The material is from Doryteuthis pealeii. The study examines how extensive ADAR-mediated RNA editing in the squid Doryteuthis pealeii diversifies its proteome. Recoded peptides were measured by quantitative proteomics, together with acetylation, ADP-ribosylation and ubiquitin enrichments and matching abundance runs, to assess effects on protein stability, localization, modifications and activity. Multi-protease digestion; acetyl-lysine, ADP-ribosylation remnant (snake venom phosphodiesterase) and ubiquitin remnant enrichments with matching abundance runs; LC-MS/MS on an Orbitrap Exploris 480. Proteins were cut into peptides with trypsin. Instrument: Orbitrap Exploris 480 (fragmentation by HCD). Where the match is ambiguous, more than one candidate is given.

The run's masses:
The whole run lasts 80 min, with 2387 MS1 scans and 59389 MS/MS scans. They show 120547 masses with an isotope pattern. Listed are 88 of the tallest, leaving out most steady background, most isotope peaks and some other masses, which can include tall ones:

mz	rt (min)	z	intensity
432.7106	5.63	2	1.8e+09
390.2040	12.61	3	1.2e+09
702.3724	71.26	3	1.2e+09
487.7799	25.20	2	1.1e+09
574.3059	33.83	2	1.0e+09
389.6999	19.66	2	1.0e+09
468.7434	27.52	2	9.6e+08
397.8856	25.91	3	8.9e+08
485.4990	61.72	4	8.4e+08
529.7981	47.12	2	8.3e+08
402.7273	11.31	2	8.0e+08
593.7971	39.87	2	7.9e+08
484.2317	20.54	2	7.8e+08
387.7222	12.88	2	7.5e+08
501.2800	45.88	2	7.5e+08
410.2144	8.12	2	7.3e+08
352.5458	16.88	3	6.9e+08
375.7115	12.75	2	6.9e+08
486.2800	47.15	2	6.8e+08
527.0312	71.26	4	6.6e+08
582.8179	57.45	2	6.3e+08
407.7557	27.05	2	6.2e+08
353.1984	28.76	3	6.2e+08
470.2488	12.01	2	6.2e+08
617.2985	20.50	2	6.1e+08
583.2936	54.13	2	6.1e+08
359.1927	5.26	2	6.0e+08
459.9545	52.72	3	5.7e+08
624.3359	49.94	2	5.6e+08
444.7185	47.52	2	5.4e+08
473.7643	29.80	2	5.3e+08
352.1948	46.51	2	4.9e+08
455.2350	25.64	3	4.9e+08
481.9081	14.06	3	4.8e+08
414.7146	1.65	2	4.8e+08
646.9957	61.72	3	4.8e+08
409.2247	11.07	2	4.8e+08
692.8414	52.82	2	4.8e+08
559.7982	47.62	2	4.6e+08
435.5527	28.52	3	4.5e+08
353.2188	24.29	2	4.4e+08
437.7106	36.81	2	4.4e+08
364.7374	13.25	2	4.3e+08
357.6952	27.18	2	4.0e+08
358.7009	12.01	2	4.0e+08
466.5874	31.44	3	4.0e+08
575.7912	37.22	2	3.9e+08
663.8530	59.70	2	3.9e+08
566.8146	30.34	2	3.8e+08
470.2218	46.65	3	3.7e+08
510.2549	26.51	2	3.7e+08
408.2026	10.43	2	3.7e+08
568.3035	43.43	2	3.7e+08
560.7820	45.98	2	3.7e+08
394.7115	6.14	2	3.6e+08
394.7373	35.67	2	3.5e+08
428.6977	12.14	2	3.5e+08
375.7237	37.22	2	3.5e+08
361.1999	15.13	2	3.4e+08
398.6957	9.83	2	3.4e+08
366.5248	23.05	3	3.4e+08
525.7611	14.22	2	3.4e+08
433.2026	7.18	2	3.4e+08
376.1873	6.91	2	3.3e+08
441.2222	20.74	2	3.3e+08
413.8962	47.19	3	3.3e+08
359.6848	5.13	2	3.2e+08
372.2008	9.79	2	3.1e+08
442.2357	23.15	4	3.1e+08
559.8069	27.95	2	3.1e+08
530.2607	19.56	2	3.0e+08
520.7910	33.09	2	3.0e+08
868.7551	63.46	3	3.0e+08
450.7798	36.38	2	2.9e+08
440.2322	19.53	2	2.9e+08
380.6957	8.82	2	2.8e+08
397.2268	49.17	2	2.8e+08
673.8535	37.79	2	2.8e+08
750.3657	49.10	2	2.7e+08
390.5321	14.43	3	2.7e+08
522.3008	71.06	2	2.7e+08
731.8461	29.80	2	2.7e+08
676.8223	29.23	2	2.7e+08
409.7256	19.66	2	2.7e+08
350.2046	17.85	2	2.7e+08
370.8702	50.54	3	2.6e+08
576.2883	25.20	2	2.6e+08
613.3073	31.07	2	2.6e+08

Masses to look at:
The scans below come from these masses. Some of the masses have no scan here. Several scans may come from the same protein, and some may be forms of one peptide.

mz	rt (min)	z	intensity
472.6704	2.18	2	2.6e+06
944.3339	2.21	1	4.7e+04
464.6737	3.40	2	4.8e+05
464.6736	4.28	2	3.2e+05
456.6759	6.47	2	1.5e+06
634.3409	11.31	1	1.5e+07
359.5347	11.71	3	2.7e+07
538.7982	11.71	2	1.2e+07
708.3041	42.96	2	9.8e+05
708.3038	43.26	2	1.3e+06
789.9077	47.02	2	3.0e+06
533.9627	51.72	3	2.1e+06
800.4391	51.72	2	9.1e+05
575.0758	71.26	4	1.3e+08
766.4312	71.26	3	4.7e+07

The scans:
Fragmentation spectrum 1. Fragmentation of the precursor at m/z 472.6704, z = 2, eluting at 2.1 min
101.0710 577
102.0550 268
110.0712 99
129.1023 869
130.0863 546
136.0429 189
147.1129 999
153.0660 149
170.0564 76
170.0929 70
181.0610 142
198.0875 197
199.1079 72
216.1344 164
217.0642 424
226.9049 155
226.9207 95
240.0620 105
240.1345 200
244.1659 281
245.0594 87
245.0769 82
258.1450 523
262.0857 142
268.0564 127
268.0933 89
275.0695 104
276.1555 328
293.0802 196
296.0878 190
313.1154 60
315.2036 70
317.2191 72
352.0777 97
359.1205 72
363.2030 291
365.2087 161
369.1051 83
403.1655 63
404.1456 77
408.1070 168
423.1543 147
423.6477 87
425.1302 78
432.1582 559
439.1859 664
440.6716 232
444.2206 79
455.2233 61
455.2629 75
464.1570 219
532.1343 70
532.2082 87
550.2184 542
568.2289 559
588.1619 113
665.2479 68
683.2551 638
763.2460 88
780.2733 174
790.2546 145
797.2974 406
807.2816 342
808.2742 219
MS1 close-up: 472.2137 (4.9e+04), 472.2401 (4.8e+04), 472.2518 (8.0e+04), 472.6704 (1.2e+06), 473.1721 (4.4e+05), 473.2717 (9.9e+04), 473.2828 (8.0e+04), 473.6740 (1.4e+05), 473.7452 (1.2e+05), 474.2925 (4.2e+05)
Peak annotations:
| m/z | ion |
|---|---|
| 147.1129 | y1 |
| 276.1555 | y2 |
| 439.1859 | y3 |
| 568.2289 | y4 |
| 683.2551 | y5 |
| 797.2974 | y6 |
| 262.0857 | b2 |
| 129.1023 | y1-H2O |
| 130.0863 | y1-NH3 |
| 258.1450 | y2-H2O |
| 550.2184 | y4-H2O |
| 665.2479 | y5-H2O |
| 780.2733 | y6-NH3 |
| 198.0875 | b2-CH4SO |
| 245.0594 | b2-NH3 |
| 313.1154 | b3-CH4SO |
| 440.6716 | p-CH4SO++ |
| 464.1570 | p-NH3++ |
| 245.0769 | internal DE |
| 275.0695 | internal EM[Dioxidation]-H2O |
| 293.0802 | internal EM[Dioxidation] |
| 359.1205 | internal NDE |
| 408.1070 | internal DEM[Dioxidation] |
| 102.0550 | imm. E |
Potential peptides:
1. M[Oxidation]NDEM[Dioxidation]EK (90%)
From: 70 kDa neurofilament protein (Q01241, Doryteuthis pealeii)

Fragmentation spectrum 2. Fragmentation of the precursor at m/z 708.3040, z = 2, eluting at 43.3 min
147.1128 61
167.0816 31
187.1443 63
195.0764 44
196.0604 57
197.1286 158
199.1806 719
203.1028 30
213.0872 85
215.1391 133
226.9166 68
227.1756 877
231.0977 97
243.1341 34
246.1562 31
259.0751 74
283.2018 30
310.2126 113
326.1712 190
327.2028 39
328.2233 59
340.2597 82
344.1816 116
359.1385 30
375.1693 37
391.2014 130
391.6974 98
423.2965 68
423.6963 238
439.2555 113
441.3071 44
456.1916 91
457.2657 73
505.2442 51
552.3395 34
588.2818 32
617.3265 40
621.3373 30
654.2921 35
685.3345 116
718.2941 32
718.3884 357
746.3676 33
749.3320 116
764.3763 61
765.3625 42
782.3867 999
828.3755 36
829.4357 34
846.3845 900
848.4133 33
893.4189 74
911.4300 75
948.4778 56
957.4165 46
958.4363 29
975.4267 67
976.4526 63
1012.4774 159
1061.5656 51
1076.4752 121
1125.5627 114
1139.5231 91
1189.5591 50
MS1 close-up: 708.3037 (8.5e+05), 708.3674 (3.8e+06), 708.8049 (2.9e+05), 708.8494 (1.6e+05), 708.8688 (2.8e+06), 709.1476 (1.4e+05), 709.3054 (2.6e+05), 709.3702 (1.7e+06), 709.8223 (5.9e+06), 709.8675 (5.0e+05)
Peak annotations:
| m/z | ion |
|---|---|
| 246.1562 | y2 |
| 617.3265 | y5 |
| 746.3676 | y6 |
| 976.4526 | y8 |
| 1139.5231 | y9 |
| 213.0872 | b2-CH4SO |
| 259.0751 | b2-H2O |
Potential peptides:
1. EM[Oxidation]YETELEEAR (90%)
From: 70 kDa neurofilament protein (Q01241, Doryteuthis pealeii)

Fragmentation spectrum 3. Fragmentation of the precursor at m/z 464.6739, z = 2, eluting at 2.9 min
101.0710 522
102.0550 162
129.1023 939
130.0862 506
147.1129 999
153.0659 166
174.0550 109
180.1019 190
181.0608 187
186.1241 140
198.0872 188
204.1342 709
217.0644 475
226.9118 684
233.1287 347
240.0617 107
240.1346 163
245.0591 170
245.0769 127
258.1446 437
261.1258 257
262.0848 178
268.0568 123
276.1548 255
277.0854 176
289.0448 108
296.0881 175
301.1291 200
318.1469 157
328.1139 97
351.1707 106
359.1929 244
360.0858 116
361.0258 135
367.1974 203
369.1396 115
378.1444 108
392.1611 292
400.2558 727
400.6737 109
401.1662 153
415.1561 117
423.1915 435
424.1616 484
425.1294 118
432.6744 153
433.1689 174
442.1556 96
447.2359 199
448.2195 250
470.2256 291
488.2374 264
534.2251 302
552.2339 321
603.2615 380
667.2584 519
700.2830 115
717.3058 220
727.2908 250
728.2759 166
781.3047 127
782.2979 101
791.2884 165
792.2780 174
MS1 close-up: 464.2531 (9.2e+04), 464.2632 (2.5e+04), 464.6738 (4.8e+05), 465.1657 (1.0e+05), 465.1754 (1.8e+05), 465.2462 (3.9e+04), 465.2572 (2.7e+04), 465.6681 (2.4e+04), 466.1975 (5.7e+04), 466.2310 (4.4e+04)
Relative to scan 1, the neutral mass is about 15.99 Da lighter. Shared peaks include scan 1's b2, y1 and y2. Shifted by that mass: scan 1's y3 to 423.1915, y4 to 552.2339, y5 to 667.2584, y6 to 781.3047.
Peak annotations:
| m/z | ion |
|---|---|
| 147.1129 | y1 |
| 276.1548 | y2 |
| 423.1915 | y3 |
| 552.2339 | y4 |
| 667.2584 | y5 |
| 781.3047 | y6 |
| 262.0848 | b2 |
| 129.1023 | y1-H2O |
| 130.0862 | y1-NH3 |
| 258.1446 | y2-H2O |
| 359.1929 | y3-CH4SO |
| 488.2374 | y4-CH4SO |
| 534.2251 | y4-H2O |
| 603.2615 | y5-CH4SO |
| 717.3058 | y6-CH4SO |
| 198.0872 | b2-CH4SO |
| 245.0591 | b2-NH3 |
| 360.0858 | b3-NH3 |
| 442.1556 | b4-CH4SO |
| 432.6744 | p-CH4SO++ |
| 102.0550 | imm. E |
Potential peptides:
1. M[Oxidation]NDEM[Oxidation]EK (99%)
From: 70 kDa neurofilament protein (Q01241, Doryteuthis pealeii)

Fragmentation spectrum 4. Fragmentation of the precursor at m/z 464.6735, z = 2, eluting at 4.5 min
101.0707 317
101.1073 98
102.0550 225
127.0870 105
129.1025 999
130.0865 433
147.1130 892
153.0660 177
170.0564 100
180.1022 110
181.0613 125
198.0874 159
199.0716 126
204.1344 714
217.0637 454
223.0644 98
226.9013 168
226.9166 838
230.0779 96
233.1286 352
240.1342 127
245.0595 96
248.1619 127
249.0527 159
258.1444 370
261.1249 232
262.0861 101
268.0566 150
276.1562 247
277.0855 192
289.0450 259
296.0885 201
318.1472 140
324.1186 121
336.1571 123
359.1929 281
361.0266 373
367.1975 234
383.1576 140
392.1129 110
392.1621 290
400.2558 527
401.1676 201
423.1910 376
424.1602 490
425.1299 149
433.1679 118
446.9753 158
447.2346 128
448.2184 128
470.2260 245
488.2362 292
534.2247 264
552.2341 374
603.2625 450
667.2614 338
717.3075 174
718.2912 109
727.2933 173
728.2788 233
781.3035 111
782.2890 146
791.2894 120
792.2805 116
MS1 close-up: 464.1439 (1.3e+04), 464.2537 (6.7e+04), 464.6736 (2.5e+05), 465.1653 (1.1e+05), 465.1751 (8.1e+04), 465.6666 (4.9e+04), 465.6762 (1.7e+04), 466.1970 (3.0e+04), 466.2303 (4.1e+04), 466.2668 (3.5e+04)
Same precursor as scan 3, but 2 min later. Shared peaks include that scan's b2, y1, y2, y3, y4, y5 and y6.
Peak annotations:
| m/z | ion |
|---|---|
| 147.1130 | y1 |
| 276.1562 | y2 |
| 423.1910 | y3 |
| 552.2341 | y4 |
| 667.2614 | y5 |
| 781.3035 | y6 |
| 262.0861 | b2 |
| 129.1025 | y1-H2O |
| 130.0865 | y1-NH3 |
| 258.1444 | y2-H2O |
| 359.1929 | y3-CH4SO |
| 488.2362 | y4-CH4SO |
| 534.2247 | y4-H2O |
| 603.2625 | y5-CH4SO |
| 717.3075 | y6-CH4SO |
| 198.0874 | b2-CH4SO |
| 245.0595 | b2-NH3 |
| 392.1129 | internal DEM[Oxidation] |
| 101.1073 | imm. K |
| 102.0550 | imm. E |
Potential peptides:
1. M[Oxidation]NDEM[Oxidation]EK (99%)
From: 70 kDa neurofilament protein (Q01241, Doryteuthis pealeii)

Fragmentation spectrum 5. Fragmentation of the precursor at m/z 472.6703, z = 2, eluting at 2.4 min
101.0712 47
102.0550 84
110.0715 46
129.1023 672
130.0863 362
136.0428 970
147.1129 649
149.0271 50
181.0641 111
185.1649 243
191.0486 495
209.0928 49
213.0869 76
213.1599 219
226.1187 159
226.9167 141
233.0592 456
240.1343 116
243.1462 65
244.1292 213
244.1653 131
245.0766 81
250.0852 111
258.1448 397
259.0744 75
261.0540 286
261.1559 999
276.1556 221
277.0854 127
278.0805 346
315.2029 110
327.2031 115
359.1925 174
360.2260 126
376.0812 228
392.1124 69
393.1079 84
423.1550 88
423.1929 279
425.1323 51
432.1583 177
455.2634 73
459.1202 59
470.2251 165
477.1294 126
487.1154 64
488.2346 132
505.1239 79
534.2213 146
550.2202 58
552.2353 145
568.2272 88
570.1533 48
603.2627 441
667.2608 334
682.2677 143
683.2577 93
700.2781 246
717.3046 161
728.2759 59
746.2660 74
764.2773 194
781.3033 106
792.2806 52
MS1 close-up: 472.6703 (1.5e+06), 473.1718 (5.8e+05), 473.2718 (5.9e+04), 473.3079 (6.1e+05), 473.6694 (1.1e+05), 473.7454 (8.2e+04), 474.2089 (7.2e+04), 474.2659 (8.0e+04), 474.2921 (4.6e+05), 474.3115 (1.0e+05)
Compared with scan 3, the neutral mass is about 15.99 Da heavier. Recurring here: scan 3's y1, y2, y3, y4, y5 and y6. Moved by the same mass: scan 3's b2 to 278.0805.
Peak annotations:
| m/z | ion |
|---|---|
| 147.1129 | y1 |
| 276.1556 | y2 |
| 423.1929 | y3 |
| 552.2353 | y4 |
| 667.2608 | y5 |
| 781.3033 | y6 |
| 278.0805 | b2 |
| 393.1079 | b3 |
| 129.1023 | y1-H2O |
| 130.0863 | y1-NH3 |
| 258.1448 | y2-H2O |
| 359.1925 | y3-CH4SO |
| 488.2346 | y4-CH4SO |
| 534.2213 | y4-H2O |
| 603.2627 | y5-CH4SO |
| 717.3046 | y6-CH4SO |
| 764.2773 | y6-NH3 |
| 261.0540 | b2-NH3 |
| 376.0812 | b3-NH3 |
| 505.1239 | b4-NH3 |
| 136.0428 | a1 |
| 250.0852 | a2 |
| 392.1124 | internal DEM[Oxidation] |
| 102.0550 | imm. E |
Potential peptides:
1. M[Dioxidation]NDEM[Oxidation]EK (90%)
From: 70 kDa neurofilament protein (Q01241, Doryteuthis pealeii)

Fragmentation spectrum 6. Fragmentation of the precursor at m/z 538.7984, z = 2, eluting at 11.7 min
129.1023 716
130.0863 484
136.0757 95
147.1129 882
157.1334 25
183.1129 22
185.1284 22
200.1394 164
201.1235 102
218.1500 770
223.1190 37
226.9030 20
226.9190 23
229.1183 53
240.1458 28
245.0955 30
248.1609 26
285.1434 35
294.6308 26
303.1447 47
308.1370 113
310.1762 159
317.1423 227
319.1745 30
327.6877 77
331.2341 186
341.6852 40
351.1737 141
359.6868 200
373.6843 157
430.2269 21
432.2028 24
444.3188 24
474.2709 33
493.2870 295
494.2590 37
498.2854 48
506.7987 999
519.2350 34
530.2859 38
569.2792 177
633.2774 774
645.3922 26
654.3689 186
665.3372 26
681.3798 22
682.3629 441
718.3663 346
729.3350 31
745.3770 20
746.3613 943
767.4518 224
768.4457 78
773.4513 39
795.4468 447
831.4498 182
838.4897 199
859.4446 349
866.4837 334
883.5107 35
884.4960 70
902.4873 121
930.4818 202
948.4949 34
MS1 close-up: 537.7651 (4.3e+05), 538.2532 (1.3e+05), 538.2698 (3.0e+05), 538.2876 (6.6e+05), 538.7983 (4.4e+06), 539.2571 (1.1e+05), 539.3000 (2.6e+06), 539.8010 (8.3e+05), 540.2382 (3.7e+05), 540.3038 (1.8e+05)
Peak annotations:
| m/z | ion |
|---|---|
| 147.1129 | y1 |
| 218.1500 | y2 |
| 331.2341 | y3 |
| 444.3188 | y4 |
| 645.3922 | y6 |
| 773.4513 | y7 |
| 432.2028 | b3 |
| 519.2350 | b4 |
| 633.2774 | b5 |
| 317.1423 | b5++ |
| 746.3613 | b6 |
| 373.6843 | b6++ |
| 859.4446 | b7 |
| 430.2269 | b7++ |
| 930.4818 | b8 |
| 129.1023 | y1-H2O |
| 130.0863 | y1-NH3 |
| 200.1394 | y2-H2O |
| 201.1235 | y2-NH3 |
| 240.1458 | b2-CH4SO |
| 569.2792 | b5-CH4SO |
| 308.1370 | b5-H2O++ |
| 682.3629 | b6-CH4SO |
| 729.3350 | b6-NH3 |
| 795.4468 | b7-CH4SO |
| 866.4837 | b8-CH4SO |
| 718.3663 | a6 |
| 831.4498 | a7 |
| 902.4873 | a8 |
| 506.7987 | p-CH4SO++ |
| 530.2859 | p-NH3++ |
| 157.1334 | internal LA-CO |
| 185.1284 | internal LA |
Potential peptides:
1. M[Oxidation]RQSNILAK (99%)
From: 70 kDa neurofilament protein (Q01241, Doryteuthis pealeii)

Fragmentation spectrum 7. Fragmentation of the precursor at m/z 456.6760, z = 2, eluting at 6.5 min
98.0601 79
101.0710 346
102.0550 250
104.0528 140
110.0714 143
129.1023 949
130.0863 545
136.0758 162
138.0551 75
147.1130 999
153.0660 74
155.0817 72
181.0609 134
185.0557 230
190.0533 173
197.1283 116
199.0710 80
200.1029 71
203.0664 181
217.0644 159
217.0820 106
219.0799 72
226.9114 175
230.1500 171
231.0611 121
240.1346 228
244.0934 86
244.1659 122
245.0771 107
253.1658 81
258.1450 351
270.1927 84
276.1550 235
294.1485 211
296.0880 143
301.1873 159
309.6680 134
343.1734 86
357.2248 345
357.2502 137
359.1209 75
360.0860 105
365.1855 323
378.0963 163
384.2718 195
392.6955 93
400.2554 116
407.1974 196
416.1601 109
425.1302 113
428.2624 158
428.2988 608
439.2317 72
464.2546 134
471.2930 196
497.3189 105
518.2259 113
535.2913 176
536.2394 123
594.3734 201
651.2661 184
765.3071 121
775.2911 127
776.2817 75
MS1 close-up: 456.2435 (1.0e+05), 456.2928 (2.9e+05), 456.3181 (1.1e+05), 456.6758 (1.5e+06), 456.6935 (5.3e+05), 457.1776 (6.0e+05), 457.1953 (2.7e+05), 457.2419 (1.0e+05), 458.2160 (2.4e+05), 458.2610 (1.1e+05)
Against scan 4, this peptide measures about 16.00 Da lighter. Shared peaks include that scan's y1 and y2. Shifted by that mass: scan 4's y3 to 407.1974, y4 to 536.2394, y5 to 651.2661, y6 to 765.3071.
Peak annotations:
| m/z | ion |
|---|---|
| 147.1130 | y1 |
| 276.1550 | y2 |
| 407.1974 | y3 |
| 536.2394 | y4 |
| 651.2661 | y5 |
| 765.3071 | y6 |
| 129.1023 | y1-H2O |
| 130.0863 | y1-NH3 |
| 258.1450 | y2-H2O |
| 518.2259 | y4-H2O |
| 360.0860 | b3-NH3 |
| 359.1209 | internal NDE |
| 102.0550 | imm. E |
| 104.0528 | imm. M |
Potential peptides:
1. M[Oxidation]NDEMEK (99%)
From: 70 kDa neurofilament protein (Q01241, Doryteuthis pealeii)

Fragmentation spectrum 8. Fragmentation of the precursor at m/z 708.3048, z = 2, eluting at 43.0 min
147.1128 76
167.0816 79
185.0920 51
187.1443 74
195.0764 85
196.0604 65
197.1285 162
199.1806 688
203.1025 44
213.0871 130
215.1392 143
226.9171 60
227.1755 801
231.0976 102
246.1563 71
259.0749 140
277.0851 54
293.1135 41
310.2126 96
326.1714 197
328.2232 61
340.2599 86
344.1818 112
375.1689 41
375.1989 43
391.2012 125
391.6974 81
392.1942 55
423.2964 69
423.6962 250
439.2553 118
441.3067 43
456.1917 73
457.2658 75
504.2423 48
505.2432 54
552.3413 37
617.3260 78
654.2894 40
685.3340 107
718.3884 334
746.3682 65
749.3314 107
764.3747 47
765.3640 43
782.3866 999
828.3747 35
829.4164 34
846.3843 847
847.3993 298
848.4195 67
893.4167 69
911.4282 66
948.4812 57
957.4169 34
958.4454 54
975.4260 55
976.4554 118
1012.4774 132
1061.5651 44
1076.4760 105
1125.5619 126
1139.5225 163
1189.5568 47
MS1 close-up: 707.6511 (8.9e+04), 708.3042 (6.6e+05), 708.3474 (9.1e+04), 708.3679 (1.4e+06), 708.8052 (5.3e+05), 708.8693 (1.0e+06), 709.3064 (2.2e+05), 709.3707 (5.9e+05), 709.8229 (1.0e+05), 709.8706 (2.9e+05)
Same precursor as scan 2 and at about the same time. Shared peaks include scan 2's y2, y5, y6, y8 and y9.
Peak annotations:
| m/z | ion |
|---|---|
| 246.1563 | y2 |
| 375.1989 | y3 |
| 504.2423 | y4 |
| 617.3260 | y5 |
| 746.3682 | y6 |
| 976.4554 | y8 |
| 1139.5225 | y9 |
| 277.0851 | b2 |
| 958.4454 | y8-H2O |
| 213.0871 | b2-CH4SO |
| 259.0749 | b2-H2O |
Potential peptides:
1. EM[Oxidation]YETELEEAR (90%)
From: 70 kDa neurofilament protein (Q01241, Doryteuthis pealeii)

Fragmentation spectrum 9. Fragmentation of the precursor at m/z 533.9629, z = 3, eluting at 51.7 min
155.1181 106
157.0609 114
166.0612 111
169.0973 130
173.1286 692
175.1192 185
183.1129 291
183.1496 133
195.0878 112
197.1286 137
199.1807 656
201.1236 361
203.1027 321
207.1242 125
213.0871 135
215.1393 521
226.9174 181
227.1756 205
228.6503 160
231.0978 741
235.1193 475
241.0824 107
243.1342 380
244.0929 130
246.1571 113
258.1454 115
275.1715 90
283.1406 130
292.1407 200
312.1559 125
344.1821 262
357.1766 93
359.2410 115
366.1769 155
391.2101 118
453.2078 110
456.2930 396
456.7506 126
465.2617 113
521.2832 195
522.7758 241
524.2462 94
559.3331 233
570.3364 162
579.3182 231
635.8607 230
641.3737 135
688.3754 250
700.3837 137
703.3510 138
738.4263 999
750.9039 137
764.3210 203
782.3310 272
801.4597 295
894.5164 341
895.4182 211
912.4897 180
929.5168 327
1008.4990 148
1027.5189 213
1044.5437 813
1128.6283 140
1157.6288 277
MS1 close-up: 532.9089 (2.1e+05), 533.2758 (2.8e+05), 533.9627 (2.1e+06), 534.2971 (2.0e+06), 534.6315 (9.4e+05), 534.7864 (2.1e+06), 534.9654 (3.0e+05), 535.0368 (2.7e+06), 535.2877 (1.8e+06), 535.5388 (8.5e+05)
Peak annotations:
| m/z | ion |
|---|---|
| 275.1715 | y2 |
| 559.3331 | y4 |
| 688.3754 | y5 |
| 801.4597 | y6 |
| 929.5168 | y7 |
| 465.2617 | y7++ |
| 1044.5437 | y8 |
| 522.7758 | y8++ |
| 1157.6288 | y9 |
| 579.3182 | y9++ |
| 635.8607 | y10++ |
| 700.3837 | y11++ |
| 750.9039 | y12++ |
| 201.1236 | b2 |
| 258.1454 | y2-NH3 |
| 456.7506 | y7-NH3++ |
| 1027.5189 | y8-NH3 |
| 183.1129 | b2-H2O |
| 312.1559 | b3-H2O |
| 173.1286 | a2 |
| 344.1821 | internal TEL |
| 357.1766 | internal IDQ |
Potential peptides:
1. VTELIDQLERQQK (99%)
From: 70 kDa neurofilament protein (Q01241, Doryteuthis pealeii)

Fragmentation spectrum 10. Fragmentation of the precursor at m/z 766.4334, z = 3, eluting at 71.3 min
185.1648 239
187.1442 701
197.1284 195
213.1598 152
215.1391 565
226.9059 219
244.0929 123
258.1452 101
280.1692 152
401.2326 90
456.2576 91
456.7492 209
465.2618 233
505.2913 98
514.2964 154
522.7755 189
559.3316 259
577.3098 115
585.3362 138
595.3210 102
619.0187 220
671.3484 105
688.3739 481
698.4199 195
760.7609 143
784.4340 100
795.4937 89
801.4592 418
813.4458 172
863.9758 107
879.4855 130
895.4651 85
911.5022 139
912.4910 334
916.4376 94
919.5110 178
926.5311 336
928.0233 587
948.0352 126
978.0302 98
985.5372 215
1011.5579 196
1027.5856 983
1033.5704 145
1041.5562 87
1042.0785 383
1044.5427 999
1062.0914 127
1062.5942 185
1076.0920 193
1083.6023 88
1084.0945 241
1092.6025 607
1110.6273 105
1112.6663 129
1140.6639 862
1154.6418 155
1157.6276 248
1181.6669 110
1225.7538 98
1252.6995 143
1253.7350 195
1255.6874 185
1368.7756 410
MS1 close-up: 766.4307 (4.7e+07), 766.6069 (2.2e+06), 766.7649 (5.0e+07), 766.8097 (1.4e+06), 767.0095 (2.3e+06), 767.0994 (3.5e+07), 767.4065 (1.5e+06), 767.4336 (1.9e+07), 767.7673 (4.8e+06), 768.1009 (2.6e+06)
Relative to scan 9, the neutral mass is about 697.41 Da heavier. Shared peaks include that scan's y4, y5, y6, y7++, y8, y8++ and y9. Moved by the same mass, divided by the ion's charge: that scan's y9++ to 928.0233 (y15++ here).
Peak annotations:
| m/z | ion |
|---|---|
| 559.3316 | y4 |
| 280.1692 | y4++ |
| 688.3739 | y5 |
| 801.4592 | y6 |
| 401.2326 | y6++ |
| 465.2618 | y7++ |
| 1044.5427 | y8 |
| 522.7755 | y8++ |
| 1157.6276 | y9 |
| 928.0233 | y15++ |
| 985.5372 | y16++ |
| 1042.0785 | y17++ |
| 1092.6025 | y18++ |
| 215.1391 | b2 |
| 698.4199 | b6 |
| 1027.5856 | b9 |
| 514.2964 | b9++ |
| 1140.6639 | b10 |
| 1368.7756 | b12 |
| 948.0352 | b16++ |
| 1076.0920 | b18++ |
| 258.1452 | y2-NH3 |
| 671.3484 | y5-NH3 |
| 784.4340 | y6-NH3 |
| 911.5022 | y7-H2O |
| 912.4910 | y7-NH3 |
| 456.2576 | y7-H2O++ |
| 456.7492 | y7-NH3++ |
| 1252.6995 | y10-H2O |
| 919.5110 | y15-NH3++ |
| 1033.5704 | y17-NH3++ |
| 1083.6023 | y18-H2O++ |
| 1084.0945 | y18-NH3++ |
| 197.1284 | b2-H2O |
| 505.2913 | b9-H2O++ |
| 187.1442 | a2 |
| 1112.6663 | a10 |
| 760.7609 | p-NH3+++ |
| 244.0929 | internal DQ |
Potential peptides:
1. ITLDVRVTELIDQLERQQK (99%)
From: 70 kDa neurofilament protein (Q01241, Doryteuthis pealeii)

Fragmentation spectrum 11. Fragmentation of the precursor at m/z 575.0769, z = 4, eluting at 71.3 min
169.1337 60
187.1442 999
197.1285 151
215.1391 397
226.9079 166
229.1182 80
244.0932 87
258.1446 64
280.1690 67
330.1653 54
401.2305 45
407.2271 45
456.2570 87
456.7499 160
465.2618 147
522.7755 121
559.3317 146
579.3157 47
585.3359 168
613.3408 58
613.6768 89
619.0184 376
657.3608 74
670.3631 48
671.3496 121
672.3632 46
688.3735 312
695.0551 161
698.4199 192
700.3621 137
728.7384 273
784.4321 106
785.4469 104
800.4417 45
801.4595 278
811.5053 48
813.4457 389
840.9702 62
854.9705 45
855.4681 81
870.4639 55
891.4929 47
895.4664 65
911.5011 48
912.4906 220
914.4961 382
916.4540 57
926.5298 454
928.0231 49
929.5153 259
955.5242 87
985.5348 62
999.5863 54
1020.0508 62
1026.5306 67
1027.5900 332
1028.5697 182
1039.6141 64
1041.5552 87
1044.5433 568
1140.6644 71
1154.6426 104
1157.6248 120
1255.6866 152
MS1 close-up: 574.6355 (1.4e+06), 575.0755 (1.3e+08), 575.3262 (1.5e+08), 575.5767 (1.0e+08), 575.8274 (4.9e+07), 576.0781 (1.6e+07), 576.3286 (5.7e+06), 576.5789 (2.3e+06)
The same neutral mass as scan 10, in a different charge state and at about the same time. Shared peaks include that scan's y6, y6++, y7++, y8, y8++, y9, y15++ and y16++.
Peak annotations:
| m/z | ion |
|---|---|
| 559.3317 | y4 |
| 280.1690 | y4++ |
| 688.3735 | y5 |
| 801.4595 | y6 |
| 401.2305 | y6++ |
| 929.5153 | y7 |
| 465.2618 | y7++ |
| 1044.5433 | y8 |
| 522.7755 | y8++ |
| 1157.6248 | y9 |
| 579.3157 | y9++ |
| 800.4417 | y13++ |
| 928.0231 | y15++ |
| 619.0184 | y15+++ |
| 985.5348 | y16++ |
| 657.3608 | y16+++ |
| 695.0551 | y17+++ |
| 728.7384 | y18+++ |
| 215.1391 | b2 |
| 698.4199 | b6 |
| 1140.6644 | b10 |
| 258.1446 | y2-NH3 |
| 670.3631 | y5-H2O |
| 671.3496 | y5-NH3 |
| 784.4321 | y6-NH3 |
| 911.5011 | y7-H2O |
| 912.4906 | y7-NH3 |
| 456.2570 | y7-H2O++ |
| 456.7499 | y7-NH3++ |
| 1026.5306 | y8-H2O |
| 197.1285 | b2-H2O |
| 187.1442 | a2 |
| 229.1182 | internal LD |
| 244.0932 | internal DQ |
| 330.1653 | internal TLD |
Potential peptides:
1. ITLDVRVTELIDQLERQQK (98%)
From: 70 kDa neurofilament protein (Q01241, Doryteuthis pealeii)

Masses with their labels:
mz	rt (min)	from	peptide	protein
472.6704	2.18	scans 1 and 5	M[Dioxidation]NDEM[Oxidation]EK	70 kDa neurofilament protein (Q01241)
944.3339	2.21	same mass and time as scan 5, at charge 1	M[Dioxidation]NDEM[Oxidation]EK	70 kDa neurofilament protein (Q01241)
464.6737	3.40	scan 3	M[Oxidation]NDEM[Oxidation]EK	70 kDa neurofilament protein (Q01241)
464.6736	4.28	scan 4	M[Oxidation]NDEM[Oxidation]EK	70 kDa neurofilament protein (Q01241)
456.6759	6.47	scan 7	M[Oxidation]NDEMEK	70 kDa neurofilament protein (Q01241)
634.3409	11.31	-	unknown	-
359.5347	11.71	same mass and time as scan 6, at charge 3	M[Oxidation]RQSNILAK	70 kDa neurofilament protein (Q01241)
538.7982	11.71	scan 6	M[Oxidation]RQSNILAK	70 kDa neurofilament protein (Q01241)
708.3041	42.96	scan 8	EM[Oxidation]YETELEEAR	70 kDa neurofilament protein (Q01241)
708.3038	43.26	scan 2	EM[Oxidation]YETELEEAR	70 kDa neurofilament protein (Q01241)
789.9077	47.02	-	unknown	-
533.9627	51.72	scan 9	VTELIDQLERQQK	70 kDa neurofilament protein (Q01241)
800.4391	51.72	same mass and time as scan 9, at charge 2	VTELIDQLERQQK	70 kDa neurofilament protein (Q01241)
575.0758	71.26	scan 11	ITLDVRVTELIDQLERQQK	70 kDa neurofilament protein (Q01241)
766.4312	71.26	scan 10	ITLDVRVTELIDQLERQQK	70 kDa neurofilament protein (Q01241)

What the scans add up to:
- Scans 1, 2, 3, 4, 5, 6, 7, 8, 9, 10 and 11: 5 peptides of 70 kDa neurofilament protein (Q01241, Doryteuthis pealeii). These scans cover residues 144-154, 165-183 and 228-243 of its 615 residues.